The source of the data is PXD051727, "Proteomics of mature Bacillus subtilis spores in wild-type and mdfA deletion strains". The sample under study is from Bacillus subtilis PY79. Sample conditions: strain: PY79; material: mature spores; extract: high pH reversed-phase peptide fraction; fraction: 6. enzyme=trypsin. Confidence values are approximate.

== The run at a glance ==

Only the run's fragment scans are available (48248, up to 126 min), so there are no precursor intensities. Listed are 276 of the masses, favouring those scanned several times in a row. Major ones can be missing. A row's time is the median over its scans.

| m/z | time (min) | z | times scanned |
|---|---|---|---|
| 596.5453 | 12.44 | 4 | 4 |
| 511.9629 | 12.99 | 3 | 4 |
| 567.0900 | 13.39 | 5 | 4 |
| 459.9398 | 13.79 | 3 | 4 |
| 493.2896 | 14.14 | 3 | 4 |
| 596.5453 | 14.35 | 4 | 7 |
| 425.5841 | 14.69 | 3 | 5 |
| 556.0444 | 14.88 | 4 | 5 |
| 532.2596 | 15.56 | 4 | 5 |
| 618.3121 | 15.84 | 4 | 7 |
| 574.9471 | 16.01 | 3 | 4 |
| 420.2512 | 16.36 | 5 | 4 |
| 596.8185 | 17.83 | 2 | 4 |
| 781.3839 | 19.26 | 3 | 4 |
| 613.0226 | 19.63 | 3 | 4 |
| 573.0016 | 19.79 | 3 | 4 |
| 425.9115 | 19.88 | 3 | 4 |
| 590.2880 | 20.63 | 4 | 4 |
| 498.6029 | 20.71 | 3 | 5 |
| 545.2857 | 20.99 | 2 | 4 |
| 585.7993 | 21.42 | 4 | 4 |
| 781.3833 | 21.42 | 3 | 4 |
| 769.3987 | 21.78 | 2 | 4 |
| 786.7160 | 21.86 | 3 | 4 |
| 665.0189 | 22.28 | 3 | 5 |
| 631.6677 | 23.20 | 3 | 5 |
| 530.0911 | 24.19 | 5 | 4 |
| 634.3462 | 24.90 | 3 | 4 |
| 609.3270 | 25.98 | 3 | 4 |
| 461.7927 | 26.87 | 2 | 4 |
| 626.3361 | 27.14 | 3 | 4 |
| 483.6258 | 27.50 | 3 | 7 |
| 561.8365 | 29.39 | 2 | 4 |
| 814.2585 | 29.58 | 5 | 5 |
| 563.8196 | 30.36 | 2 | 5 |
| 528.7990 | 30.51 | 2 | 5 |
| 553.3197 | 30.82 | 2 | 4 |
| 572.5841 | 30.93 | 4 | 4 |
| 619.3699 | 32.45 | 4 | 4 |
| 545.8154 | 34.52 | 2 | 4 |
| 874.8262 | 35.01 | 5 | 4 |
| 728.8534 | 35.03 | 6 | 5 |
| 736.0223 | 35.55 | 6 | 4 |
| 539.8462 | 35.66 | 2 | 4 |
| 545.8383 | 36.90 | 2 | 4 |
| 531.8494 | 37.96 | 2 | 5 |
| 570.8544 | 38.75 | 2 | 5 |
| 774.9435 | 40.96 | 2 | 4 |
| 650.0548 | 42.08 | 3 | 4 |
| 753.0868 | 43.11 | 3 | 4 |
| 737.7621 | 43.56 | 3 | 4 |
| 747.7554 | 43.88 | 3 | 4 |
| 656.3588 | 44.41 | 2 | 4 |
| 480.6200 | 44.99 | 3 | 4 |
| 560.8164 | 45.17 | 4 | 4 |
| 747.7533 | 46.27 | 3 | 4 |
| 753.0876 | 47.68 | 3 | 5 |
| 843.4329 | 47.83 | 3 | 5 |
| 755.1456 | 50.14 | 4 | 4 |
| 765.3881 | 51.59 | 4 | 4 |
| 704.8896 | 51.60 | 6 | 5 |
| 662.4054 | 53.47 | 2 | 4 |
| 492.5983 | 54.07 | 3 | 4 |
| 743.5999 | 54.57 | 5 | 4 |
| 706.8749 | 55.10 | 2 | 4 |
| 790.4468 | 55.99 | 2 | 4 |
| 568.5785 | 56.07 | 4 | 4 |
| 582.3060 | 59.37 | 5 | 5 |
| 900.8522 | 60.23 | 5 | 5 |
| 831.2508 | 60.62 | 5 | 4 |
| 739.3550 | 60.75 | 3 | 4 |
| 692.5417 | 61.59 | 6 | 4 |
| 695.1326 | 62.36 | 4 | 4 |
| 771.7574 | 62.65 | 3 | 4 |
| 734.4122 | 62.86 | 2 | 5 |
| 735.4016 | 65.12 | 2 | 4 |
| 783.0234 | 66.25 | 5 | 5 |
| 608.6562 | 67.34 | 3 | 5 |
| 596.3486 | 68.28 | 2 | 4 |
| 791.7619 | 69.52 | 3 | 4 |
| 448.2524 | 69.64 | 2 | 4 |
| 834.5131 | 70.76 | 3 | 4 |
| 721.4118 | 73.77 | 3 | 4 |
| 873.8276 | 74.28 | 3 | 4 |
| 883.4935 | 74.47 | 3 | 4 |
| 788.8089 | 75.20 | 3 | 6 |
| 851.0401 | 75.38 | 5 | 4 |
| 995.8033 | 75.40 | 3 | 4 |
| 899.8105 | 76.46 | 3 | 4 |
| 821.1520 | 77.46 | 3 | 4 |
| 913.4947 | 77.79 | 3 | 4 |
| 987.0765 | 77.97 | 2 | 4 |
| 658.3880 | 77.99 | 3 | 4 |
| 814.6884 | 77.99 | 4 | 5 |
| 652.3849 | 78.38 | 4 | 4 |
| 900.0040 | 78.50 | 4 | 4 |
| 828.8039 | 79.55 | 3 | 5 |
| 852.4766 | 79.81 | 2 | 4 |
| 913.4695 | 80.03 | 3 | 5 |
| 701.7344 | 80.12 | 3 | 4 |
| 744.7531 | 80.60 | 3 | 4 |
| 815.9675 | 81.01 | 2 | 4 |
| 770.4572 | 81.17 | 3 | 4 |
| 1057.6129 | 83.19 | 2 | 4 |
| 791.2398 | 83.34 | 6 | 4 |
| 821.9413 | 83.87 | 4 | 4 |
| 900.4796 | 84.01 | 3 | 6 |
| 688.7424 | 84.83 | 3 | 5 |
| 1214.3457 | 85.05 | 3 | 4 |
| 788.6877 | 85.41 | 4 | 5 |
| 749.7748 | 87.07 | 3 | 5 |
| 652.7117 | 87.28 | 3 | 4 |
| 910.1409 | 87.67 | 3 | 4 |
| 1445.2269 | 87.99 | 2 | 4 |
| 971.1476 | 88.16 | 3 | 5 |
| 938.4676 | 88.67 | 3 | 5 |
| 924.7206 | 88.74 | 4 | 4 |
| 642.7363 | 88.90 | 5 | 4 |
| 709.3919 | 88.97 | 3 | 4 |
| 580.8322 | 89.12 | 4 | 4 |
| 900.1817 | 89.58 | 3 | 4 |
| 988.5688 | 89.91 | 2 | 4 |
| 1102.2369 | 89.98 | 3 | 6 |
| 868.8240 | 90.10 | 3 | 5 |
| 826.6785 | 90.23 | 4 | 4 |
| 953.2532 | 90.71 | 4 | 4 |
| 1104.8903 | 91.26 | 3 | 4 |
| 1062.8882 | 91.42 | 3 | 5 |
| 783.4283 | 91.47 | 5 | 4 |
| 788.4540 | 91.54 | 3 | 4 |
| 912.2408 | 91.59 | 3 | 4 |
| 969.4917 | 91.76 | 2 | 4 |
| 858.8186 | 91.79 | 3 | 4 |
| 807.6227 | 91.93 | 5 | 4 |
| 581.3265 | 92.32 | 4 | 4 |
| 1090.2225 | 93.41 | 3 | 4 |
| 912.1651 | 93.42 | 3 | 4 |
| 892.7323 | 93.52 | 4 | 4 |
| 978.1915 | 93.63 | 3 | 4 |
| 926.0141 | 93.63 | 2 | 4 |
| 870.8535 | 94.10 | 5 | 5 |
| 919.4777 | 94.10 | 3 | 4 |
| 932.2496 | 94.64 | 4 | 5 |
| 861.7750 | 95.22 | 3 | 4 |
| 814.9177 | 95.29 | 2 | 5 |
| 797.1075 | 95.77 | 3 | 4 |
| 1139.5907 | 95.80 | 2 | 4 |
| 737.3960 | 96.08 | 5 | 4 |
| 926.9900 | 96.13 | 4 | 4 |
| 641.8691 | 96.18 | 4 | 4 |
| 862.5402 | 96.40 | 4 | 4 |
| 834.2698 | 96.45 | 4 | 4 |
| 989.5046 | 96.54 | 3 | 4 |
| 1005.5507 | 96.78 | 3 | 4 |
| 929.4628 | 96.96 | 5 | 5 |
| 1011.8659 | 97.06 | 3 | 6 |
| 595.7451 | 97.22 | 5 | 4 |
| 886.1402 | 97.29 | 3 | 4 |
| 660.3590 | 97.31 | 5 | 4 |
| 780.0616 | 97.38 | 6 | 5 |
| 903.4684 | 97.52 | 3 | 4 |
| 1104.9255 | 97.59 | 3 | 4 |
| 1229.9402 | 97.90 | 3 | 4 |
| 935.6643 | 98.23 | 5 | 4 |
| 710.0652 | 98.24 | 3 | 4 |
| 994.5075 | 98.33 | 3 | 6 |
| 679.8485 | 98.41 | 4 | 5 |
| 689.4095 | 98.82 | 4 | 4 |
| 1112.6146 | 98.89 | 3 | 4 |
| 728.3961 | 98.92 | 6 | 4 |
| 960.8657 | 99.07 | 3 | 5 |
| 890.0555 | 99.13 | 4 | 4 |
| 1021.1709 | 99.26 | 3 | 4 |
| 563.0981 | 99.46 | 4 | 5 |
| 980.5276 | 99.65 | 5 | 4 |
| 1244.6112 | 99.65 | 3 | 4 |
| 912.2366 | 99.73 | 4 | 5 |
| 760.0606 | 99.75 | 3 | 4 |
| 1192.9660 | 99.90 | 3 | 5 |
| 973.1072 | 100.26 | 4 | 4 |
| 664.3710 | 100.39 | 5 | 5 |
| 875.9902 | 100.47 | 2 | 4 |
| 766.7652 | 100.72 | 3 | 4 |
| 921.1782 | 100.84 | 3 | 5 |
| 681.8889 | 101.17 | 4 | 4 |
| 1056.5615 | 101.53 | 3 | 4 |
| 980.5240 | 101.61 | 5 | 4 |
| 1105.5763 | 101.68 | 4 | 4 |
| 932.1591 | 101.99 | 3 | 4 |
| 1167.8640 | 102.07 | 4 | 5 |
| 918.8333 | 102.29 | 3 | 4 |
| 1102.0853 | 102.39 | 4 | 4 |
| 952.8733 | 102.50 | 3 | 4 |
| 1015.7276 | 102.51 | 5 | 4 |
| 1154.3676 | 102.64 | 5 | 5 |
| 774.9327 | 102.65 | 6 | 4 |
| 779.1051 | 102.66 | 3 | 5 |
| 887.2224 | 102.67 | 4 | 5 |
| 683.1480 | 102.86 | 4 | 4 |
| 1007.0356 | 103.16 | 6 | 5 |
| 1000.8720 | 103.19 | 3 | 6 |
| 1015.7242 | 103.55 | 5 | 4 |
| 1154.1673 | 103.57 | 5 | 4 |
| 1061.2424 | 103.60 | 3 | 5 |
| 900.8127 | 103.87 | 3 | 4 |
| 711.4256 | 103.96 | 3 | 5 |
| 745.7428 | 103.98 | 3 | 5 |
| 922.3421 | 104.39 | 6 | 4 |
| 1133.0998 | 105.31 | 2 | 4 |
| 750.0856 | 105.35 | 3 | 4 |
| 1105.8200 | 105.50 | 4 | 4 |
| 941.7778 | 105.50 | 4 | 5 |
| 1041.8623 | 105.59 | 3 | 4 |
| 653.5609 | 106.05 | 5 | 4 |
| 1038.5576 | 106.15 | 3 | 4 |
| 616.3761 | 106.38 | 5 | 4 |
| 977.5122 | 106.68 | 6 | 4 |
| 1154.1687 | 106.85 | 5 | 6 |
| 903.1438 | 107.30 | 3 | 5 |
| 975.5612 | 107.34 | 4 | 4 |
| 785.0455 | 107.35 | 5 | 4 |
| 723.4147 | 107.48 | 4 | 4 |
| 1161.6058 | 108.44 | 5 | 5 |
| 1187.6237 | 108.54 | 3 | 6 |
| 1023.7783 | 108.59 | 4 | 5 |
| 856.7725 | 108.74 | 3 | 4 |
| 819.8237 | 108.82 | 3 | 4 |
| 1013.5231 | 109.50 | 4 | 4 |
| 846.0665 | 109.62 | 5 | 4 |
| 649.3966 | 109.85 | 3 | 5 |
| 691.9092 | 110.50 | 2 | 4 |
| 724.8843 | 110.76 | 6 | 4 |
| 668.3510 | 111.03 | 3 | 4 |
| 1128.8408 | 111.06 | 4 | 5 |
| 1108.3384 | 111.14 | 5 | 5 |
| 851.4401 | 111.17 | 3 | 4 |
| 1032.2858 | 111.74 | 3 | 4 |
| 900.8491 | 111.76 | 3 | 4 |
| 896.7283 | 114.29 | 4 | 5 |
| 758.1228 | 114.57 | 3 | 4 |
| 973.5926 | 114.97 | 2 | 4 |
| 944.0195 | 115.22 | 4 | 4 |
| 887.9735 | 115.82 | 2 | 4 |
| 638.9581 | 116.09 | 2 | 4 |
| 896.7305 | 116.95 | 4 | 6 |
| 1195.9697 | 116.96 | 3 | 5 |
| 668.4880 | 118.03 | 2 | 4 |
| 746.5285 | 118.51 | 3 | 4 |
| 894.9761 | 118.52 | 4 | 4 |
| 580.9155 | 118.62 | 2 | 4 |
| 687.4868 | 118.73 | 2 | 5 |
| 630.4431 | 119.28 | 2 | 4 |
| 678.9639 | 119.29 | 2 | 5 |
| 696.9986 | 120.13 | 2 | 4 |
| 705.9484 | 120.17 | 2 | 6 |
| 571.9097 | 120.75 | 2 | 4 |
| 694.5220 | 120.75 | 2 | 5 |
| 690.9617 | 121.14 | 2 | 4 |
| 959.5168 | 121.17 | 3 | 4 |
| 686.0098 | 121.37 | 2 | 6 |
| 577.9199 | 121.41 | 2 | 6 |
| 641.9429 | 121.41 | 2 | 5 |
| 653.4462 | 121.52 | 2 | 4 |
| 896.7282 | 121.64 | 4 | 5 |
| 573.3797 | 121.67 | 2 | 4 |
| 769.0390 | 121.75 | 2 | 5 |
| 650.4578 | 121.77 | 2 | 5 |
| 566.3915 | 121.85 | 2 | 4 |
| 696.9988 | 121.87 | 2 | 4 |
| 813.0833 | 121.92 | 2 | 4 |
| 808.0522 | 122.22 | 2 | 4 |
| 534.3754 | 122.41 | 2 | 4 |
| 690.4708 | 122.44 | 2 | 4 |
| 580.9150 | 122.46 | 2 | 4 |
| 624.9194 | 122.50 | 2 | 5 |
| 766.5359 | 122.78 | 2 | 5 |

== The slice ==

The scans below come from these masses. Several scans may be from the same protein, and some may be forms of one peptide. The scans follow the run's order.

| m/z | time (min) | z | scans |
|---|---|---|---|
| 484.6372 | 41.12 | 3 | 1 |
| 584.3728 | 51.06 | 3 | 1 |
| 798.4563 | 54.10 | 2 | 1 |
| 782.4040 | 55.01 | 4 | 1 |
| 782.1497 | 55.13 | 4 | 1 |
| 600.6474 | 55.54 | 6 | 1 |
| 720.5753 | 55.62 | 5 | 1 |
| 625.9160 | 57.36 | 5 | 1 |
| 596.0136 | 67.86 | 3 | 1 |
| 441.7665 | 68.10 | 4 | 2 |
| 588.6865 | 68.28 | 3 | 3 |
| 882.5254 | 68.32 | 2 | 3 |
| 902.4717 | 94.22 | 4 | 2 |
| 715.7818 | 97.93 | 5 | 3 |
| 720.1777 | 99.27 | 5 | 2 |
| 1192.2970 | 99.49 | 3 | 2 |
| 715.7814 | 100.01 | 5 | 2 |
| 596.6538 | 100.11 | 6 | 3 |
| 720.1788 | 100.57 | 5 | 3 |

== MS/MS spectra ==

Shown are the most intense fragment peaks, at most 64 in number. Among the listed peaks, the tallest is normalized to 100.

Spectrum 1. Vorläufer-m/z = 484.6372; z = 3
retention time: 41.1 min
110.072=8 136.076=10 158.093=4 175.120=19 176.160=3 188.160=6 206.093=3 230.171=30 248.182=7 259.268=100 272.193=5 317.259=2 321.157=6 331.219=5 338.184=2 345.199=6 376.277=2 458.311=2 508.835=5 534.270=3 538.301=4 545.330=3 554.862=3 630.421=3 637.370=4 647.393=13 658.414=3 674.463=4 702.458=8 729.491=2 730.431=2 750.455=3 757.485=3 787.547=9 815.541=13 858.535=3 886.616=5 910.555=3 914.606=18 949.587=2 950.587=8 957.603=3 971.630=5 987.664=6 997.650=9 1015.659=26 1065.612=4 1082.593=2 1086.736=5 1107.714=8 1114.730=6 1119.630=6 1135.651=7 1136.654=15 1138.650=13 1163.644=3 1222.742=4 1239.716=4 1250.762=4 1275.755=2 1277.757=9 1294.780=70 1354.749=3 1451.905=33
Peptide: (tmt)-DK(tmt)IVTVYR
Match probability: 0.99
Source protein: Spore coat protein B (cotB, P07789)
Explained peaks: 1451.905 is p, 230.171 is intact tag, 1015.659 is b5, 175.120 is y1, 914.606 is b4, 815.541 is b3, 136.076 is Imm-Y, 997.650 is b5-18, 787.547 is a3, 1107.714 is y7, 702.458 is b2, 987.664 is a5, 1114.730 is b6, 345.199 is b1, 321.157 is y2-17, 886.616 is a4, 1086.736 is a6, 674.463 is a2, 637.370 is y5, 158.093 is y1-17, 538.301 is y4, 750.455 is y6, 338.184 is y2

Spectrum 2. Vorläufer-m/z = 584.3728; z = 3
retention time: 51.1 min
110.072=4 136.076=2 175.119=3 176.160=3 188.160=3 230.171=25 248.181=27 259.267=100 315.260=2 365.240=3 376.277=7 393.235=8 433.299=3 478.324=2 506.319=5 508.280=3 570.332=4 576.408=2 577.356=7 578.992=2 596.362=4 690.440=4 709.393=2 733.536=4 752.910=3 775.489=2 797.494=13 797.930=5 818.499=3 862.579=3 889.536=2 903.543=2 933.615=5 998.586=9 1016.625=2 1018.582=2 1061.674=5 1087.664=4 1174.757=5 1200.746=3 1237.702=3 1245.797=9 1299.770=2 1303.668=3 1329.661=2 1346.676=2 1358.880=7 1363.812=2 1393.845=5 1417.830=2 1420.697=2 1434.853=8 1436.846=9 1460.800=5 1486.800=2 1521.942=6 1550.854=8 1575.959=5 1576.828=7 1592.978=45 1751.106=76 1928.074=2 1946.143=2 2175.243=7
Peptide: (tmt)-YIALQAEK(tmt)K(tmt)
Match probability: 0.99
Source protein: Spore coat protein B (cotB, P07789)
Explained peaks: 1751.106 is p, 230.171 is intact tag, 1245.797 is y7, 393.235 is b1, 1358.880 is y8, 577.356 is b3, 376.277 is y1, 933.615 is y4, 1174.757 is y6, 506.319 is b2, 1061.674 is y5, 690.440 is b4, 733.536 is y2, 818.499 is b5, 365.240 is a1, 862.579 is y3, 1018.582 is b7, 889.536 is b6, 478.324 is a2, 136.076 is Imm-Y

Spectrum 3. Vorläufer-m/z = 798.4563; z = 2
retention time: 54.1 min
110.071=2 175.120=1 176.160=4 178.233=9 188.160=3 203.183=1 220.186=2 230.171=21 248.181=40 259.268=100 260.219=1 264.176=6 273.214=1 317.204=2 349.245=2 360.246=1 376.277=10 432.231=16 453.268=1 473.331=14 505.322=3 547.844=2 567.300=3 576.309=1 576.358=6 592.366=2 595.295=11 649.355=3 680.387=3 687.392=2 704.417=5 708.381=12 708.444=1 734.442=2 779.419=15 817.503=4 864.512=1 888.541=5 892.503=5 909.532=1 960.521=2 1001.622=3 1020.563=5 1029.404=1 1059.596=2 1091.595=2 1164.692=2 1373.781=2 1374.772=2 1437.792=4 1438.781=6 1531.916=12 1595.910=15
Peptide: (tmt)-SDYIALQAEK(tmt)
Match probability: 0.99
Source protein: Spore coat protein B (cotB, P07789)
Explained peaks: 230.171 is intact tag, 432.231 is b2, 779.419 is b5, 1595.910 is p, 708.381 is b4, 595.295 is b3, 376.277 is y1, 576.358 is y3, 704.417 is y4, 888.541 is y6, 1020.563 is b7, 892.503 is b6, 817.503 is y5, 505.322 is y2, 567.300 is a3, 1001.622 is y7, 680.387 is a4, 1091.595 is b8, 317.204 is b1, 687.392 is y4-17, 1164.692 is y8, 864.512 is a6

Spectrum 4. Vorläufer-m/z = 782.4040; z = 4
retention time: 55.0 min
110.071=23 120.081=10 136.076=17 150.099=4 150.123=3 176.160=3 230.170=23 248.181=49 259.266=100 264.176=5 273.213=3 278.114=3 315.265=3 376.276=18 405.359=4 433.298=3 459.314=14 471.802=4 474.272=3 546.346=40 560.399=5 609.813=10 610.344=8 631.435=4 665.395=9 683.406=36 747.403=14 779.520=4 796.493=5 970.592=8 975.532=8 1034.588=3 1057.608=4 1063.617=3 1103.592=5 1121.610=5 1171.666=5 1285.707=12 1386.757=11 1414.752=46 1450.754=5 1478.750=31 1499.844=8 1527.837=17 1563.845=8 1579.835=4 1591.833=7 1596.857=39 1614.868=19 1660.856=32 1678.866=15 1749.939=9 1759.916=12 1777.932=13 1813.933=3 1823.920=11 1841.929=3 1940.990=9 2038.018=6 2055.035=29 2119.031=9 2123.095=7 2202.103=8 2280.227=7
Peptide: (tmt)-M(ox)K(tmt)YHSNDEISYYNFLHSM(ox)K(tmt)
Match probability: 0.90
Source protein: Spore coat protein B (cotB, P07789) (or a close relative)
Explained peaks: 546.346 is y3-64, 683.406 is y4-64, 230.170 is intact tag, 110.071 is Imm-H, 376.276 is y1, 136.076 is Imm-Y, 459.314 is y2-64, 747.403 is y4, 120.081 is Imm-F, 970.592 is b4-64, 610.344 is y3, 796.493 is y5-64, 1171.666 is b6-64, 1121.610 is b5, 1057.608 is y7-64, 1034.588 is b4

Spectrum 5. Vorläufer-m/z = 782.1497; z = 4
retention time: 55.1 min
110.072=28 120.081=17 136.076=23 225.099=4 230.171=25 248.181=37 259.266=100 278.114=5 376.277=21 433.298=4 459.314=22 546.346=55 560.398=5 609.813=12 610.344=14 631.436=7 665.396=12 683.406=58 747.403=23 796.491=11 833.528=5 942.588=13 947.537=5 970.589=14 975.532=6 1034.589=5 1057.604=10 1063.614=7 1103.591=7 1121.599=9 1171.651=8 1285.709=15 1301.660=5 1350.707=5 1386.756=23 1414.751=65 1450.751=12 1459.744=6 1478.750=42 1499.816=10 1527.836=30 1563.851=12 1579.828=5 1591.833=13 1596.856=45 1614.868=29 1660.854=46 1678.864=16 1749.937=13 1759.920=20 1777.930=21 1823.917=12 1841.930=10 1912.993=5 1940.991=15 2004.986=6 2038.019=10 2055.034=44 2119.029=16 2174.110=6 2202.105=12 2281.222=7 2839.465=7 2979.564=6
Peptide: (tmt)-M(ox)K(tmt)YHSNNEISYYNFLHSM(ox)K(tmt)
Match probability: 0.99
Source protein: Spore coat protein B (cotB, P07789)
Explained peaks: 1414.751 is b8-64, 683.406 is y4-64, 546.346 is y3-64, 1660.854 is b10-18, 2055.034 is b13-64, 1478.750 is b8, 1527.836 is b9-64, 1614.868 is b10-64, 110.072 is Imm-H, 230.171 is intact tag, 747.403 is y4, 136.076 is Imm-Y, 459.314 is y2-64, 376.277 is y1, 1777.930 is b11-64, 120.081 is Imm-F, 2119.029 is b13, 1678.864 is b10, 1285.709 is b7-64, 1940.991 is b12-64, 970.589 is b4-64, 610.344 is y3, 1591.833 is b9, 1823.917 is b11-18, 2202.105 is b14-64, 1450.751 is a8, 796.491 is y5-64, 1841.930 is b11, 1057.604 is y7-64, 2004.986 is b12, 833.528 is b3-64, 1034.589 is b4

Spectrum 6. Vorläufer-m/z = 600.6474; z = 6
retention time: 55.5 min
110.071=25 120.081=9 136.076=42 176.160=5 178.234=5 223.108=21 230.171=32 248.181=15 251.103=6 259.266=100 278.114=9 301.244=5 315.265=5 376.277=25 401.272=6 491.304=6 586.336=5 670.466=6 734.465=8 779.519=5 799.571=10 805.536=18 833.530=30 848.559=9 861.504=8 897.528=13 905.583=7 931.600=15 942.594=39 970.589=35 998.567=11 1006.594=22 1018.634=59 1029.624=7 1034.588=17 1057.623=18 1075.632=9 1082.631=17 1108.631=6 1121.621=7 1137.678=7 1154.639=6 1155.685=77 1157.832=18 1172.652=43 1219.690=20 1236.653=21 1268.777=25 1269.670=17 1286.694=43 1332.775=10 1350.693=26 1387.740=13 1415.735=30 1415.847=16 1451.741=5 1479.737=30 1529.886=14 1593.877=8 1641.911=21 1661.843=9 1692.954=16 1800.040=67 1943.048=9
Compared with scan 4, the neutral mass is about 472.25 Da heavier. Shared peaks include that scan's b4, b5 and y1.
Peptide: (tmt)-M(ox)K(tmt)YHSNDEISYYNFLHSM(ox)K(tmt)DK(tmt)
Match probability: 0.99
Source protein: Spore coat protein B (cotB, P07789) (or a close relative)
Explained peaks: 1155.685 is y6-64, 1018.634 is y5-64, 1286.694 is b7-64, 136.076 is Imm-Y, 970.589 is b4-64, 230.171 is intact tag, 1415.735 is b8-64, 1479.737 is b8, 833.530 is b3-64, 1350.693 is b7, 110.071 is Imm-H, 1268.777 is y7-64, 376.277 is y1, 1006.594 is a4, 1219.690 is y6, 1057.623 is b5-64, 1082.631 is y5, 1034.588 is b4, 1692.954 is y10-64, 1415.847 is y8-64, 931.600 is y4-64, 1529.886 is y9-64, 897.528 is b3, 1332.775 is y7, 120.081 is Imm-F, 1661.843 is b10-18, 848.559 is y3, 1943.048 is y12-64, 734.465 is b2, 1593.877 is y9, 1121.621 is b5, 670.466 is b2-64, 491.304 is y2, 1451.741 is a8

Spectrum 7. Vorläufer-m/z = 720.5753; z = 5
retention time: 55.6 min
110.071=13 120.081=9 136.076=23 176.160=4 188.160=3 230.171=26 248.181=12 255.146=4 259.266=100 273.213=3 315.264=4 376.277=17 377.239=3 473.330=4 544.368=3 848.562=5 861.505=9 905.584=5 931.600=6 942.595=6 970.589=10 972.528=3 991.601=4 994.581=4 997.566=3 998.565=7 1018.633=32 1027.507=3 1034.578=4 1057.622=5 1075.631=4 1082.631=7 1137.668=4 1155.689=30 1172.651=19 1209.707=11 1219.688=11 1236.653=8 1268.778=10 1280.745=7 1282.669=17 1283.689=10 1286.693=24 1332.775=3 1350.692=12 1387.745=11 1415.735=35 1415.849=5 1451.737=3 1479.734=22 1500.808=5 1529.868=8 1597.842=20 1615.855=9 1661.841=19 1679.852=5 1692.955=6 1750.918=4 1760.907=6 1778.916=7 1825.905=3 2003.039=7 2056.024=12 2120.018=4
Same neutral mass as scan 6, at another charge and at about the same time. The peaks in common include scan 6's b7, b8, y1, y3, y5, y6 and y7.
Peptide: (tmt)-M(ox)K(tmt)YHSNDEISYYNFLHSM(ox)K(tmt)DK(tmt)
Match probability: 0.99
Source protein: Spore coat protein B (cotB, P07789) (or a close relative)
Explained peaks: 1415.735 is b8-64, 1018.633 is y5-64, 1155.689 is y6-64, 230.171 is intact tag, 1286.693 is b7-64, 136.076 is Imm-Y, 1479.734 is b8, 1661.841 is b10-18, 376.277 is y1, 110.071 is Imm-H, 1350.692 is b7, 2056.024 is b13-64, 1219.688 is y6, 970.589 is b4-64, 1268.778 is y7-64, 1615.855 is b10-64, 120.081 is Imm-F, 1082.631 is y5, 1778.916 is b11-64, 931.600 is y4-64, 1692.955 is y10-64, 1679.852 is b10, 1415.849 is y8-64, 848.562 is y3, 1057.622 is b5-64, 2120.018 is b13, 1332.775 is y7, 1451.737 is a8

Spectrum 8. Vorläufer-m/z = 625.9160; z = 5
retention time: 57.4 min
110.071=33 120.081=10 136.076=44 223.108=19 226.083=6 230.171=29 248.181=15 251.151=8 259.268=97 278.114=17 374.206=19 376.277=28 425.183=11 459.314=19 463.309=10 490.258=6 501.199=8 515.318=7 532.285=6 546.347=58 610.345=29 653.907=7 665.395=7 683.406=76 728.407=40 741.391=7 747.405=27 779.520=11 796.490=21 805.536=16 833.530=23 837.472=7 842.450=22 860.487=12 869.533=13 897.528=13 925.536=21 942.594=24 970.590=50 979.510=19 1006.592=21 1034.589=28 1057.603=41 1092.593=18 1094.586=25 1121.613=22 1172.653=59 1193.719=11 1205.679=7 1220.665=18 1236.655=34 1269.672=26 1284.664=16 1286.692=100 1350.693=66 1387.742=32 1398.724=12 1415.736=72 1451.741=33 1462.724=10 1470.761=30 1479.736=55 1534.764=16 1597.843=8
Same neutral mass as scan 5, at another charge, but 2 min later. The peaks in common include scan 5's b4, y1, y3 and y4.
Peptide: (tmt)-M(ox)K(tmt)YHSNNEISYYNFLHSM(ox)K(tmt)
Match probability: 0.90
Source protein: Spore coat protein B (cotB, P07789)
Explained peaks: 683.406 is y4-64, 546.347 is y3-64, 970.590 is b4-64, 136.076 is Imm-Y, 1057.603 is y7-64, 110.071 is Imm-H, 1470.761 is y10-64, 230.171 is intact tag, 610.345 is y3, 1034.589 is b4, 376.277 is y1, 747.405 is y4, 833.530 is b3-64, 1121.613 is b5, 796.490 is y5-64, 1006.592 is a4, 459.314 is y2-64, 374.206 is y4(2+), 1220.665 is y8-64, 1284.664 is y8, 1534.764 is y10, 869.533 is a3, 897.528 is b3, 860.487 is y5, 120.081 is Imm-F

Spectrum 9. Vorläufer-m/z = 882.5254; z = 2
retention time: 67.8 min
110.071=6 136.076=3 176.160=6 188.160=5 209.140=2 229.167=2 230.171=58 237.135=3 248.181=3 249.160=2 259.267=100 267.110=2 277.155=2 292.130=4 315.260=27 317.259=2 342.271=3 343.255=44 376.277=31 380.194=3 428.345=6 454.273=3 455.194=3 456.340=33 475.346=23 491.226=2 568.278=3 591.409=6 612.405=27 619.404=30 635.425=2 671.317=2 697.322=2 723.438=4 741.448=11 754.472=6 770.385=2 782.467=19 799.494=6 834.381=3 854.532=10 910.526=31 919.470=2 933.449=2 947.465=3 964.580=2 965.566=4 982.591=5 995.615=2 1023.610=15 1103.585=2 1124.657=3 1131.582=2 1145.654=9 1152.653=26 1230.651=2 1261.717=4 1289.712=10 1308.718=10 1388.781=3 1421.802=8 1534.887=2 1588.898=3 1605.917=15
Peptide: (tmt)-IIYYQLEHVK(tmt)
Match probability: 0.99
Source protein: Spore coat protein B (cotB, P07789)
Explained peaks: 230.171 is intact tag, 343.255 is b1, 456.340 is b2, 910.526 is b5, 376.277 is y1, 619.404 is b3, 315.260 is a1, 612.405 is y3, 1152.653 is b7, 475.346 is y2, 782.467 is b4, 1023.610 is b6, 741.448 is y4, 1289.712 is b8, 854.532 is y5, 1308.718 is y8, 1145.654 is y7, 1421.802 is y9, 110.071 is Imm-H, 591.409 is a3, 754.472 is a4, 428.345 is a2, 982.591 is y6, 1261.717 is a8, 965.566 is y6-17, 292.130 is internal-YQ, 723.438 is y4-18, 455.194 is internal-YYQ, 136.076 is Imm-Y, 1124.657 is a7, 568.278 is internal-IYYQ, 380.194 is internal-LEH, 1388.781 is b9, 237.135 is internal-HV, 964.580 is y6-18, 995.615 is a6, 267.110 is internal-EH, 209.140 is internal-HV-28, 277.155 is internal-IY, 249.160 is internal-IY-28

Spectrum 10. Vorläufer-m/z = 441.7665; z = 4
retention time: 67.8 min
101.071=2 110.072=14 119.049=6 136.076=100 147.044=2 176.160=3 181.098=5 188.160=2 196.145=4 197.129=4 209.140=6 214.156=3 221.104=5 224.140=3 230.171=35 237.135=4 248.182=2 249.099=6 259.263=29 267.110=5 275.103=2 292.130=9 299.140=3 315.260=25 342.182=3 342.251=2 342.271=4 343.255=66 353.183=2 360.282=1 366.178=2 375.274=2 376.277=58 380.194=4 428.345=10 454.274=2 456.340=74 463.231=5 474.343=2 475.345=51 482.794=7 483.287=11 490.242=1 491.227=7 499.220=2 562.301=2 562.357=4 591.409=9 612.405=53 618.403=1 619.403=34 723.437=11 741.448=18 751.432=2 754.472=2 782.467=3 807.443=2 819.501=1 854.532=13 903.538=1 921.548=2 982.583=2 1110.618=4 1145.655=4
The same neutral mass as scan 9, at another charge and at about the same time. Recurring here: that scan's b4, y1, y2, y3, y4, y5, y6 and y7.
Peptide: (tmt)-IIYYQLEHVK(tmt)
Match probability: 0.99
Source protein: Spore coat protein B (cotB, P07789)
Explained peaks: 136.076 is Imm-Y, 456.340 is b2, 343.255 is b1, 376.277 is y1, 612.405 is y3, 475.345 is y2, 230.171 is intact tag, 619.403 is b3, 315.260 is a1, 741.448 is y4, 110.072 is Imm-H, 854.532 is y5, 483.287 is y6-17(2+), 723.437 is y4-18, 428.345 is a2, 591.409 is a3, 292.130 is internal-YQ, 482.794 is y6-18(2+), 249.099 is internal-EH-18, 209.140 is internal-HV-28, 267.110 is internal-EH, 380.194 is internal-LEH, 1145.655 is y7, 237.135 is internal-HV, 782.467 is b4, 982.583 is y6, 101.071 is Imm-Q, 754.472 is a4, 366.178 is internal-EHV

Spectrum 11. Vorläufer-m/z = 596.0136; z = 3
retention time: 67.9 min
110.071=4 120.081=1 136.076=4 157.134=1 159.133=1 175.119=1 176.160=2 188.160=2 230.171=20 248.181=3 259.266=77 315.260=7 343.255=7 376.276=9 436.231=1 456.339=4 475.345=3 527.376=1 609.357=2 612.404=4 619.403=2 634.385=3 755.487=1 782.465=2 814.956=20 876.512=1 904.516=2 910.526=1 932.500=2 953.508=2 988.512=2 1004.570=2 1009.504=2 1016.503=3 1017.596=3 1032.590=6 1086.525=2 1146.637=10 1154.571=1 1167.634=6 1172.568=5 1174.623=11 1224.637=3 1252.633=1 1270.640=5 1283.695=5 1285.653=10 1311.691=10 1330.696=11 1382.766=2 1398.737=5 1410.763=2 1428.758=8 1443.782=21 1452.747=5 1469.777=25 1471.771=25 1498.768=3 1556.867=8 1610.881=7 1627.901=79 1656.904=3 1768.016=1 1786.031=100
Compared with scan 10, the neutral mass is about 21.98 Da heavier. The peaks in common include scan 10's b1, b2, b3, b4, y1, y2 and y3. Moved by the same mass: scan 10's y5 to 876.512, y6 to 1004.570, y7 to 1167.634.
Peptide: (tmt)-IIYYQLEHVK(tmt) and a sodium ion in place of a proton (+21.982 Da), position not fixed by the fragments
Match probability: 0.90
Source protein: Spore coat protein B (cotB, P07789)
Explained peaks: 1786.031 is p, 1443.782 is y9, 230.171 is intact tag, 1174.623 is b7, 1330.696 is y8, 1311.691 is b8, 1146.637 is a7, 376.276 is y1, 315.260 is a1, 343.255 is b1, 1167.634 is y7, 1283.695 is a8, 136.076 is Imm-Y, 110.071 is Imm-H, 612.404 is y3, 456.339 is b2, 475.345 is y2, 1382.766 is a9, 619.403 is b3, 782.465 is b4, 1004.570 is y6, 1410.763 is b9, 876.512 is y5, 910.526 is b5

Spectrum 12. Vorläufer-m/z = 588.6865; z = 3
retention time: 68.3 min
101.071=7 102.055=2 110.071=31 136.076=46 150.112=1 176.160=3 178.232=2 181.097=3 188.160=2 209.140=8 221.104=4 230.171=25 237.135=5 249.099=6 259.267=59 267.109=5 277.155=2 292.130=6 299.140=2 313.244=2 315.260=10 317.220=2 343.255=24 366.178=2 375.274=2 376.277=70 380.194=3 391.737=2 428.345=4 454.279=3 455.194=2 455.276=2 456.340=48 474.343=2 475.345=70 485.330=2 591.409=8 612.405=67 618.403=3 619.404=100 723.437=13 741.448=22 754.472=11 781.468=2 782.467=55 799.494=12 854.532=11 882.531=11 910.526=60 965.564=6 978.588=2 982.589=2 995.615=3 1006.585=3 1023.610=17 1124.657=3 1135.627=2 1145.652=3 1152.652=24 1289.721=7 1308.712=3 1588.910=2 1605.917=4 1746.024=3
The same neutral mass as scan 10, in a different charge state and at about the same time. Shared peaks include scan 10's b4, y1, y2, y3, y4, y5, y6 and y7.
Peptide: (tmt)-IIYYQLEHVK(tmt)
Match probability: 0.99
Source protein: Spore coat protein B (cotB, P07789)
Explained peaks: 619.404 is b3, 376.277 is y1, 475.345 is y2, 612.405 is y3, 910.526 is b5, 782.467 is b4, 456.340 is b2, 136.076 is Imm-Y, 110.071 is Imm-H, 230.171 is intact tag, 1152.652 is b7, 343.255 is b1, 741.448 is y4, 1023.610 is b6, 723.437 is y4-18, 854.532 is y5, 882.531 is p(2+), 754.472 is a4, 315.260 is a1, 591.409 is a3, 209.140 is internal-HV-28, 101.071 is Imm-Q, 1289.721 is b8, 292.130 is internal-YQ, 249.099 is internal-EH-18, 965.564 is y6-17, 237.135 is internal-HV, 267.109 is internal-EH, 428.345 is a2, 1308.712 is y8, 380.194 is internal-LEH, 1124.657 is a7, 995.615 is a6, 1145.652 is y7, 1006.585 is b6-17, 102.055 is Imm-E, 1135.627 is b7-17, 982.589 is y6, 277.155 is internal-IY, 366.178 is internal-EHV, 455.194 is internal-YYQ

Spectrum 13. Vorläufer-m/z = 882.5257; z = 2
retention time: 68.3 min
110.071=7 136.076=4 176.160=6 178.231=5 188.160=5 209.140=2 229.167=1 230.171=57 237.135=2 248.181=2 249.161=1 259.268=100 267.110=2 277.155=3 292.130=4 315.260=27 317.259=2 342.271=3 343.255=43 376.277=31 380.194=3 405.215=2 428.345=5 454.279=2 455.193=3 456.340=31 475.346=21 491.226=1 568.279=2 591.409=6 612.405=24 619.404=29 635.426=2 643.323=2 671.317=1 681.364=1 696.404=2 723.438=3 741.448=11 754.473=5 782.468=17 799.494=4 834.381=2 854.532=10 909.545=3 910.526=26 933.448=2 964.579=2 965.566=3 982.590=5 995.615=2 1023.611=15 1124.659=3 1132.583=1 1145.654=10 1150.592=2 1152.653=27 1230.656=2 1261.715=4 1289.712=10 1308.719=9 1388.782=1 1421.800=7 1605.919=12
The same neutral mass as scan 10, in a different charge state and at about the same time. Recurring here: scan 10's b4, y1, y2, y3, y4, y5, y6 and y7.
Peptide: (tmt)-IIYYQLEHVK(tmt)
Match probability: 0.99
Source protein: Spore coat protein B (cotB, P07789)
Explained peaks: 230.171 is intact tag, 343.255 is b1, 456.340 is b2, 376.277 is y1, 619.404 is b3, 315.260 is a1, 1152.653 is b7, 910.526 is b5, 612.405 is y3, 475.346 is y2, 782.468 is b4, 1023.611 is b6, 741.448 is y4, 1145.654 is y7, 1289.712 is b8, 854.532 is y5, 1308.719 is y8, 110.071 is Imm-H, 1421.800 is y9, 591.409 is a3, 428.345 is a2, 982.590 is y6, 754.473 is a4, 1261.715 is a8, 136.076 is Imm-Y, 292.130 is internal-YQ, 965.566 is y6-17, 723.438 is y4-18, 1124.659 is a7, 277.155 is internal-IY, 455.193 is internal-YYQ, 380.194 is internal-LEH, 995.615 is a6, 209.140 is internal-HV-28, 267.110 is internal-EH, 568.279 is internal-IYYQ, 237.135 is internal-HV, 964.579 is y6-18, 405.215 is internal-YQL, 249.161 is internal-IY-28, 1388.782 is b9

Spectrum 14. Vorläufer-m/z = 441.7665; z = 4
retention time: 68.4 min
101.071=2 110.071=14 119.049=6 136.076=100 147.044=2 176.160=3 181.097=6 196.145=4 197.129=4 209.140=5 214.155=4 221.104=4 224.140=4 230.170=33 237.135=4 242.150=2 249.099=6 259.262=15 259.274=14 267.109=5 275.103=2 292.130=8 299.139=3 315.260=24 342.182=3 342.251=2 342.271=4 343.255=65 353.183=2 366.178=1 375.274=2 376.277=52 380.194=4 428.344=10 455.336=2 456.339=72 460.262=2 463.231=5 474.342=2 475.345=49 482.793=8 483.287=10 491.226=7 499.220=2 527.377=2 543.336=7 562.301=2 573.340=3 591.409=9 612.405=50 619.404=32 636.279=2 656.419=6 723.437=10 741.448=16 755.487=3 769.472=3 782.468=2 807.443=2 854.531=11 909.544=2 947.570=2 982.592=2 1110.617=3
Same precursor as scan 10. Shared peaks include that scan's b3, b4, y1, y2, y3, y4, y5 and y6.
Peptide: (tmt)-IIYYQLEHVK(tmt)
Match probability: 0.99
Source protein: Spore coat protein B (cotB, P07789)
Explained peaks: 136.076 is Imm-Y, 456.339 is b2, 343.255 is b1, 376.277 is y1, 612.405 is y3, 475.345 is y2, 230.170 is intact tag, 619.404 is b3, 315.260 is a1, 741.448 is y4, 110.071 is Imm-H, 854.531 is y5, 723.437 is y4-18, 483.287 is y6-17(2+), 428.344 is a2, 591.409 is a3, 292.130 is internal-YQ, 482.793 is y6-18(2+), 249.099 is internal-EH-18, 209.140 is internal-HV-28, 267.109 is internal-EH, 380.194 is internal-LEH, 214.155 is internal-QL-28, 237.135 is internal-HV, 782.468 is b4, 101.071 is Imm-Q, 242.150 is internal-QL, 982.592 is y6, 366.178 is internal-EHV

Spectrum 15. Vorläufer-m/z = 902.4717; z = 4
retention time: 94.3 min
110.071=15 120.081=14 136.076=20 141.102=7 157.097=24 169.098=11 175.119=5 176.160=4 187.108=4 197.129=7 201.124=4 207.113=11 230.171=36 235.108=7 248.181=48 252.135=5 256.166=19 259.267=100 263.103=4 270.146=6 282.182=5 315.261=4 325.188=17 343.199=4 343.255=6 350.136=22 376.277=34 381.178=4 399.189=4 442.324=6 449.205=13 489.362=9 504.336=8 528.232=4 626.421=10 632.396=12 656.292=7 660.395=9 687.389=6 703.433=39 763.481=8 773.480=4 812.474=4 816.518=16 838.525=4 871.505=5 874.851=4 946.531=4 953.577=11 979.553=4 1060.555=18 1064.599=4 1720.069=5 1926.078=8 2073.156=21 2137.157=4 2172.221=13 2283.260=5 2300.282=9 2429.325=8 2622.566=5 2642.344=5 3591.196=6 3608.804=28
Peptide: (tmt)-LVW(diox)LGDDYAALNTNEDGVVYFNIHHIK(tmt)
Match probability: 0.40
Source protein: Spore coat protein B (cotB, P07789), if the peptide is right
Explained peaks: 230.171 is intact tag, 376.277 is y1, 350.136 is internal-DYA, 136.076 is Imm-Y, 256.166 is internal-AAL, 1060.555 is b7, 110.071 is Imm-H, 120.081 is Imm-F, 632.396 is a3, 626.421 is y3, 489.362 is y2, 660.395 is b3, 763.481 is y4, 442.324 is b2, 343.255 is b1, 315.261 is a1, 773.480 is b4

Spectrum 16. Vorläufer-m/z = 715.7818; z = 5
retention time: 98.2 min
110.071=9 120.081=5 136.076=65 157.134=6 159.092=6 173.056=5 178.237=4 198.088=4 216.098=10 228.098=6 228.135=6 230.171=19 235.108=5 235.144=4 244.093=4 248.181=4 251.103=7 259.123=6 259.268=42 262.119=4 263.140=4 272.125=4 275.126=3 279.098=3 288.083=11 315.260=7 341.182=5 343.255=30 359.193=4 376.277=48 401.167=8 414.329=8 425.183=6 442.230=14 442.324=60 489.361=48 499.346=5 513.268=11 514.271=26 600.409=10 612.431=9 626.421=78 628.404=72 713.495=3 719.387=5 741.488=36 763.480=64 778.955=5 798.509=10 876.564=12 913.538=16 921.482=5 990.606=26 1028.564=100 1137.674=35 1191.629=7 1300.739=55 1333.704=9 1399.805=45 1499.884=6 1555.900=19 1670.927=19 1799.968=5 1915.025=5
Peptide: (tmt)-LVWLGDDYAALNTNEDGVVYFNIHHIK(tmt)
Match probability: 0.99
Source protein: Spore coat protein B (cotB, P07789)
Explained peaks: 1028.564 is b7, 626.421 is y3, 628.404 is b3, 136.076 is Imm-Y, 763.480 is y4, 442.324 is b2, 1300.739 is y8, 489.361 is y2, 376.277 is y1, 1399.805 is y9, 741.488 is b4, 1137.674 is y7, 343.255 is b1, 990.606 is y6, 1555.900 is y11, 230.171 is intact tag, 1670.927 is y12, 913.538 is b6, 876.564 is y5, 288.083 is internal-GDD, 216.098 is internal-NT, 798.509 is b5, 600.409 is a3, 1333.704 is b10, 110.071 is Imm-H, 401.167 is internal-LGDD, 414.329 is a2, 1191.629 is b8, 315.260 is a1, 251.103 is internal-DY-28, 228.135 is internal-LN, 159.092 is Imm-W, 425.183 is internal-YFN, 173.056 is internal-GD, 1799.968 is y13, 120.081 is Imm-F, 235.108 is internal-YA, 244.093 is internal-NE, 235.144 is internal-VY-28, 272.125 is internal-DGV, 262.119 is internal-FN, 198.088 is internal-NT-18, 263.140 is internal-VY, 275.126 is internal-HH, 279.098 is internal-DY, 713.495 is a4

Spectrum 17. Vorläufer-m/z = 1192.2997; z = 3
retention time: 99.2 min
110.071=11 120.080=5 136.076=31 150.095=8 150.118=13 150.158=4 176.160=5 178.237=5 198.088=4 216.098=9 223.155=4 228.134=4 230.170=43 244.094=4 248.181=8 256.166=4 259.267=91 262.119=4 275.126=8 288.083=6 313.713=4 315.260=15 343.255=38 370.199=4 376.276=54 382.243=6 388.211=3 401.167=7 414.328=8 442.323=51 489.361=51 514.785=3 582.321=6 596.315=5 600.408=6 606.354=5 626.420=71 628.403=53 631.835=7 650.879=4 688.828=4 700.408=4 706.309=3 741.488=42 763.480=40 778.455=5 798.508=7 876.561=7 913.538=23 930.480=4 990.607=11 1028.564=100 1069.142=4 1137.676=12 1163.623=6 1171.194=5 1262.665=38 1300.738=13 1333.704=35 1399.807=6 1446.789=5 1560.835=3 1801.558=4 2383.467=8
The same neutral mass as scan 16, at another charge. Shared peaks include scan 16's y2, y3, y4, y5, y6, y7, y8 and y9.
Peptide: (tmt)-LVWLGDDYAALNTNEDGVVYFNIHHIK(tmt)
Match probability: 0.99
Source protein: Spore coat protein B (cotB, P07789)
Explained peaks: 1028.564 is b7, 626.420 is y3, 376.276 is y1, 628.403 is b3, 442.323 is b2, 489.361 is y2, 230.170 is intact tag, 741.488 is b4, 763.480 is y4, 343.255 is b1, 1262.665 is b9, 1333.704 is b10, 136.076 is Imm-Y, 913.538 is b6, 315.260 is a1, 1300.738 is y8, 1137.676 is y7, 990.607 is y6, 110.071 is Imm-H, 216.098 is internal-NT, 414.328 is a2, 275.126 is internal-HH, 798.508 is b5, 876.561 is y5, 401.167 is internal-LGDD, 288.083 is internal-GDD, 600.408 is a3, 1399.807 is y9, 382.243 is y4(2+), 1446.789 is b11, 120.080 is Imm-F, 778.455 is y11(2+), 700.408 is y9(2+), 228.134 is internal-LN, 244.094 is internal-NE, 262.119 is internal-FN, 313.713 is y3(2+), 198.088 is internal-NT-18, 256.166 is internal-AAL, 650.879 is y8(2+), 1560.835 is b12, 388.211 is internal-IHH

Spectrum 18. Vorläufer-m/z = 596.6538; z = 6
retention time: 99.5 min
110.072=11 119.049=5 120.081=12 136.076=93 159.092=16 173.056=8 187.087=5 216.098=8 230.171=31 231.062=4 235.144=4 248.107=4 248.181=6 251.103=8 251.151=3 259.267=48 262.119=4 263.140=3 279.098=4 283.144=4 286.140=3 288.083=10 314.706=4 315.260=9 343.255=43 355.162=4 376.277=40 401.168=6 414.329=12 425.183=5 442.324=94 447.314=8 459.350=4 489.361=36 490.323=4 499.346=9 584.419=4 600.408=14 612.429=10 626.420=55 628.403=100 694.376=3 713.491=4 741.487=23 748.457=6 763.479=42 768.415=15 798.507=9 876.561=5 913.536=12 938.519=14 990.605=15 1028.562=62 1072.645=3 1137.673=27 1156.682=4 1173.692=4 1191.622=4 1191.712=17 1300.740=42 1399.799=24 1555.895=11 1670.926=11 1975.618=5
The same neutral mass as scan 17, in a different charge state and at about the same time. The peaks in common include scan 17's y2, y3, y4, y5, y6, y7, y8 and y9.
Peptide: (tmt)-LVWLGDDYAALNTNEDGVVYFNIHHIK(tmt)
Match probability: 0.99
Source protein: Spore coat protein B (cotB, P07789)
Explained peaks: 628.403 is b3, 442.324 is b2, 136.076 is Imm-Y, 1028.562 is b7, 626.420 is y3, 343.255 is b1, 1300.740 is y8, 763.479 is y4, 376.277 is y1, 489.361 is y2, 230.171 is intact tag, 1137.673 is y7, 1399.799 is y9, 741.487 is b4, 159.092 is Imm-W, 990.605 is y6, 600.408 is a3, 414.329 is a2, 913.536 is b6, 120.081 is Imm-F, 110.072 is Imm-H, 1670.926 is y12, 1555.895 is y11, 288.083 is internal-GDD, 315.260 is a1, 798.507 is b5, 216.098 is internal-NT, 251.103 is internal-DY-28, 173.056 is internal-GD, 401.168 is internal-LGDD, 425.183 is internal-YFN, 876.561 is y5, 262.119 is internal-FN, 713.491 is a4, 235.144 is internal-VY-28, 1191.622 is b8, 231.062 is internal-DD, 279.098 is internal-DY, 263.140 is internal-VY, 251.151 is internal-IH, 286.140 is internal-LGD

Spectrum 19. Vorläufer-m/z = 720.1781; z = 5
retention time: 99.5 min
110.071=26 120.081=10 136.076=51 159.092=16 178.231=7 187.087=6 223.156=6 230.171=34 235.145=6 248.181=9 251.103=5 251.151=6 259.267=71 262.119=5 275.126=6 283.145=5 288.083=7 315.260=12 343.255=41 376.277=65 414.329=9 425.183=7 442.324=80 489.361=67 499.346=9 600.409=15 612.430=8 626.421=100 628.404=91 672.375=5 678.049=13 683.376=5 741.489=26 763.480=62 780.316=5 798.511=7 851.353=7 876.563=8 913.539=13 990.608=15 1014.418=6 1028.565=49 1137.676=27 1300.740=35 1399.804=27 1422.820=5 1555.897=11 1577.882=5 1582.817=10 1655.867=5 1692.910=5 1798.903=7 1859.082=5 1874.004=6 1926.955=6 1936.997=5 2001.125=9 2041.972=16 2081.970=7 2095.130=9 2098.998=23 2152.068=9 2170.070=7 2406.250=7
Compared with scan 18, this peptide measures about 21.97 Da heavier. Recurring here: that scan's y3, y4, y5, y6, y7, y8, y9 and y11.
Peptide: (tmt)-LVWLGDDYAALNTNEDGVVYFNIHHIK(tmt) and a sodium ion in place of a proton (+21.982 Da), position not fixed by the fragments
Match probability: 0.90
Source protein: Spore coat protein B (cotB, P07789)
Explained peaks: 626.421 is y3, 628.404 is b3, 442.324 is b2, 489.361 is y2, 376.277 is y1, 763.480 is y4, 136.076 is Imm-Y, 1028.565 is b7, 343.255 is b1, 1300.740 is y8, 230.171 is intact tag, 1137.676 is y7, 1399.804 is y9, 110.071 is Imm-H, 741.489 is b4, 2098.998 is b17, 2041.972 is b16, 159.092 is Imm-W, 600.409 is a3, 990.608 is y6, 913.539 is b6, 315.260 is a1, 1555.897 is y11, 120.081 is Imm-F, 414.329 is a2, 876.563 is y5, 425.183 is internal-YFN, 2081.970 is b17-17, 288.083 is internal-GDD, 798.511 is b5, 2406.250 is y19, 275.126 is internal-HH, 251.151 is internal-IH, 223.156 is internal-IH-28, 1926.955 is b15, 262.119 is internal-FN

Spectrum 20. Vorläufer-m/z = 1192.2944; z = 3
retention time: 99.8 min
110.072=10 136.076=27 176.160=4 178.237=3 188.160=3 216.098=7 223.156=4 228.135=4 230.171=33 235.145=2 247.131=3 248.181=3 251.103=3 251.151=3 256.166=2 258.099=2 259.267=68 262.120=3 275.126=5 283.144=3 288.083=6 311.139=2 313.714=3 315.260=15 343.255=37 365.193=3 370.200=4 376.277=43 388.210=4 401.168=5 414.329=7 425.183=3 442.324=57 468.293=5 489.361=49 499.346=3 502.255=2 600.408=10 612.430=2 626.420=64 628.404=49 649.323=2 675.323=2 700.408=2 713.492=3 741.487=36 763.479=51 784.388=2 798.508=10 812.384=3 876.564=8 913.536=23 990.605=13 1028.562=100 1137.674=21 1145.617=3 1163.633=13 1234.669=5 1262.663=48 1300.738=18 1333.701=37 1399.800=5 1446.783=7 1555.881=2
Same neutral mass as scan 16, at another charge, but 2 min later. Shared peaks include that scan's y2, y3, y4, y5, y6, y7, y8 and y9.
Peptide: (tmt)-LVWLGDDYAALNTNEDGVVYFNIHHIK(tmt)
Match probability: 0.99
Source protein: Spore coat protein B (cotB, P07789)
Explained peaks: 1028.562 is b7, 626.420 is y3, 442.324 is b2, 763.479 is y4, 489.361 is y2, 628.404 is b3, 1262.663 is b9, 376.277 is y1, 1333.701 is b10, 343.255 is b1, 741.487 is b4, 230.171 is intact tag, 136.076 is Imm-Y, 913.536 is b6, 1137.674 is y7, 1300.738 is y8, 315.260 is a1, 990.605 is y6, 600.408 is a3, 798.508 is b5, 110.072 is Imm-H, 876.564 is y5, 414.329 is a2, 216.098 is internal-NT, 1446.783 is b11, 288.083 is internal-GDD, 1399.800 is y9, 1234.669 is a9, 401.168 is internal-LGDD, 275.126 is internal-HH, 223.156 is internal-IH-28, 388.210 is internal-IHH, 228.135 is internal-LN, 425.183 is internal-YFN, 283.144 is internal-YF-28, 313.714 is y3(2+), 251.151 is internal-IH, 262.120 is internal-FN, 713.492 is a4, 247.131 is internal-HH-28, 365.193 is internal-NIH, 256.166 is internal-AAL, 311.139 is internal-YF, 700.408 is y9(2+), 502.255 is internal-NIHH

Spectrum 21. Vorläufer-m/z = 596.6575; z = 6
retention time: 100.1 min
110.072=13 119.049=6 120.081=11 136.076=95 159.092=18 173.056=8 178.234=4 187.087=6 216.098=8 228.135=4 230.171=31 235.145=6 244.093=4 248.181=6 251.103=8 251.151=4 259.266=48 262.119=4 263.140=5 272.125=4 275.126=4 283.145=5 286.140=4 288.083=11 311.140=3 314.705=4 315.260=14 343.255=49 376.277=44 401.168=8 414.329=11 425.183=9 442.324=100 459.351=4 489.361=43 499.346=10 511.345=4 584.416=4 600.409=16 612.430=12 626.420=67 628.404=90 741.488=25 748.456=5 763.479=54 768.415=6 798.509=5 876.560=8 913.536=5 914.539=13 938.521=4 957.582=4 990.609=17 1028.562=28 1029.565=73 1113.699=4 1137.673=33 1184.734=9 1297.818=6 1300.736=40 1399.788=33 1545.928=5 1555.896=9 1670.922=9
The same precursor as scan 18. Shared peaks include scan 18's y3, y4, y5, y6, y7, y8, y11 and y12.
Peptide: (tmt)-LVWLGDDYAALNTNEDGVVYFNIHHIK(tmt)
Match probability: 0.90
Source protein: Spore coat protein B (cotB, P07789)
Explained peaks: 442.324 is b2, 136.076 is Imm-Y, 628.404 is b3, 626.420 is y3, 763.479 is y4, 343.255 is b1, 376.277 is y1, 489.361 is y2, 1300.736 is y8, 1137.673 is y7, 230.171 is intact tag, 1028.562 is b7, 741.488 is b4, 159.092 is Imm-W, 990.609 is y6, 600.409 is a3, 315.260 is a1, 110.072 is Imm-H, 288.083 is internal-GDD, 414.329 is a2, 120.081 is Imm-F, 1555.896 is y11, 425.183 is internal-YFN, 1670.922 is y12, 401.168 is internal-LGDD, 216.098 is internal-NT, 876.560 is y5, 173.056 is internal-GD, 235.145 is internal-VY-28, 913.536 is b6, 283.145 is internal-YF-28, 798.509 is b5, 263.140 is internal-VY, 262.119 is internal-FN, 286.140 is internal-LGD, 251.151 is internal-IH, 228.135 is internal-LN, 272.125 is internal-DGV, 275.126 is internal-HH, 244.093 is internal-NE, 311.140 is internal-YF

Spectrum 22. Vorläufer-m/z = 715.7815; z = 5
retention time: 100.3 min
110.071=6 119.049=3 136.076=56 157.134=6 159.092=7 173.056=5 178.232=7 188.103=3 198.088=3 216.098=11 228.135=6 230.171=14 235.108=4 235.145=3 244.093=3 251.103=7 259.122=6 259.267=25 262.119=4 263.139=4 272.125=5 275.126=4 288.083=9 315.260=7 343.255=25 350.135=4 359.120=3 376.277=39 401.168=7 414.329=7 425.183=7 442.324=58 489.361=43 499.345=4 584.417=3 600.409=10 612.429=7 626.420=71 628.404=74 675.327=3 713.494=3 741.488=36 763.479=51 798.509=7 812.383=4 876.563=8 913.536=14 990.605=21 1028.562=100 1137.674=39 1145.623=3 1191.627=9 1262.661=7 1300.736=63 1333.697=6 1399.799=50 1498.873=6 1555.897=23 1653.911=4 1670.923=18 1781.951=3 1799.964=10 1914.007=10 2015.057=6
The same precursor as scan 16, but 2 min later. Recurring here: that scan's y5, y6, y7, y8, y9, y11, y12 and y13.
Peptide: (tmt)-LVWLGDDYAALNTNEDGVVYFNIHHIK(tmt)
Match probability: 0.99
Source protein: Spore coat protein B (cotB, P07789)
Explained peaks: 1028.562 is b7, 628.404 is b3, 626.420 is y3, 1300.736 is y8, 442.324 is b2, 136.076 is Imm-Y, 763.479 is y4, 1399.799 is y9, 489.361 is y2, 376.277 is y1, 1137.674 is y7, 741.488 is b4, 343.255 is b1, 1555.897 is y11, 990.605 is y6, 1670.923 is y12, 913.536 is b6, 230.171 is intact tag, 216.098 is internal-NT, 1914.007 is y14, 1799.964 is y13, 600.409 is a3, 288.083 is internal-GDD, 1191.627 is b8, 876.563 is y5, 798.509 is b5, 401.168 is internal-LGDD, 315.260 is a1, 159.092 is Imm-W, 425.183 is internal-YFN, 1262.661 is b9, 414.329 is a2, 110.071 is Imm-H, 1498.873 is y10, 1333.697 is b10, 2015.057 is y15, 228.135 is internal-LN, 272.125 is internal-DGV, 173.056 is internal-GD, 263.139 is internal-VY, 275.126 is internal-HH, 235.108 is internal-YA, 350.135 is internal-DYA, 262.119 is internal-FN, 1653.911 is y12-17, 235.145 is internal-VY-28, 1781.951 is y13-18, 198.088 is internal-NT-18, 244.093 is internal-NE, 713.494 is a4, 188.103 is internal-NT-28, 359.120 is internal-NED

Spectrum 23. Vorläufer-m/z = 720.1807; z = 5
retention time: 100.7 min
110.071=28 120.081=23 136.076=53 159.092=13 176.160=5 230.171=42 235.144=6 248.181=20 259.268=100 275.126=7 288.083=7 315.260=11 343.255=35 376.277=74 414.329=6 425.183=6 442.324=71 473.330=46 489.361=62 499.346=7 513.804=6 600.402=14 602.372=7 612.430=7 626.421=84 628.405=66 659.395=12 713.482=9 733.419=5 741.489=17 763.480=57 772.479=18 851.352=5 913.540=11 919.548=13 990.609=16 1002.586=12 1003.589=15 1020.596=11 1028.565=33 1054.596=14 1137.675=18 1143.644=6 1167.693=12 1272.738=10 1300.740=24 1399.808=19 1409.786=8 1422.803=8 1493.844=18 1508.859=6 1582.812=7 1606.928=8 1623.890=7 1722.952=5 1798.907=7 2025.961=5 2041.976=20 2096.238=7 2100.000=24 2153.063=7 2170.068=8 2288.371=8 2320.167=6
The same precursor as scan 19. A modification may sit on another residue here, which would move the fragments between the two sites. Shared peaks include scan 19's y1, y2, y3, y4, y6, y7, y8 and y9.
Peptide: (tmt)-LVWLGDDYAALNTNEDGVVYFNIHHIK(tmt) + a sodium ion in place of a proton (+21.982 Da) (site open)
Match probability: 0.90
Source protein: Spore coat protein B (cotB, P07789)
Explained peaks: 626.421 is y3, 376.277 is y1, 442.324 is b2, 628.405 is b3, 489.361 is y2, 763.480 is y4, 136.076 is Imm-Y, 230.171 is intact tag, 343.255 is b1, 110.071 is Imm-H, 1300.740 is y8, 120.081 is Imm-F, 2041.976 is b16, 1399.808 is y9, 1137.675 is y7, 741.489 is b4, 990.609 is y6, 159.092 is Imm-W, 913.540 is b6, 315.260 is a1, 275.126 is internal-HH, 1582.812 is b12, 414.329 is a2, 425.183 is internal-YFN

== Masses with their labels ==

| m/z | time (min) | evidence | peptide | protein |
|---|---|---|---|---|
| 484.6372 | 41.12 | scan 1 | (tmt)-DK(tmt)IVTVYR | cotB |
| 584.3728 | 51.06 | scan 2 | (tmt)-YIALQAEK(tmt)K(tmt) | cotB |
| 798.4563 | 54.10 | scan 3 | (tmt)-SDYIALQAEK(tmt) | cotB |
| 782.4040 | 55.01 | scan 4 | (tmt)-M(ox)K(tmt)YHSNDEISYYNFLHSM(ox)K(tmt) | cotB (or a close relative) |
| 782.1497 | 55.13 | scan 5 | (tmt)-M(ox)K(tmt)YHSNNEISYYNFLHSM(ox)K(tmt) | cotB |
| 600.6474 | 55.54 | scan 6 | (tmt)-M(ox)K(tmt)YHSNDEISYYNFLHSM(ox)K(tmt)DK(tmt) | cotB (or a close relative) |
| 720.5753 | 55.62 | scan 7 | (tmt)-M(ox)K(tmt)YHSNDEISYYNFLHSM(ox)K(tmt)DK(tmt) | cotB (or a close relative) |
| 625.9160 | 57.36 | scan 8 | (tmt)-M(ox)K(tmt)YHSNNEISYYNFLHSM(ox)K(tmt) | cotB |
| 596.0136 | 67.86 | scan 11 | (tmt)-IIYYQLEHVK(tmt) plus a sodium ion in place of a proton (+21.982 Da), site not determined | cotB |
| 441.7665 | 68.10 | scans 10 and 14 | (tmt)-IIYYQLEHVK(tmt) | cotB |
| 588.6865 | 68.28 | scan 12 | (tmt)-IIYYQLEHVK(tmt) | cotB |
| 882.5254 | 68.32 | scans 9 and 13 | (tmt)-IIYYQLEHVK(tmt) | cotB |
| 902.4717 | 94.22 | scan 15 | (tmt)-LVW(diox)LGDDYAALNTNEDGVVYFNIHHIK(tmt) (only a guess) | cotB, if the peptide is right |
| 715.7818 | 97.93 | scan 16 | (tmt)-LVWLGDDYAALNTNEDGVVYFNIHHIK(tmt) | cotB |
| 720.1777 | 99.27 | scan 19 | (tmt)-LVWLGDDYAALNTNEDGVVYFNIHHIK(tmt) + a sodium ion in place of a proton (+21.982 Da) (site open) | cotB |
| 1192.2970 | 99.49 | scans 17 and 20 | (tmt)-LVWLGDDYAALNTNEDGVVYFNIHHIK(tmt) | cotB |
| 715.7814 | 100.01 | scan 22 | (tmt)-LVWLGDDYAALNTNEDGVVYFNIHHIK(tmt) | cotB |
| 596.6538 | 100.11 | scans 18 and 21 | (tmt)-LVWLGDDYAALNTNEDGVVYFNIHHIK(tmt) | cotB |
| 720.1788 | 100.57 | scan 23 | (tmt)-LVWLGDDYAALNTNEDGVVYFNIHHIK(tmt) + a sodium ion in place of a proton (+21.982 Da) (site open) | cotB |

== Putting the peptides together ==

- Scans 1, 2, 3, 4, 5, 6, 7, 8, 9, 10, 11, 12, 13, 14, 16, 17, 18, 19, 20, 21, 22 and 23: 8 peptides of Spore coat protein B (cotB, P07789). These scans cover residues 6-32, 47-67 and 117-143 of its 380 residues. 2 of the peptides could also come from a close relative. Scan 15 may belong here too.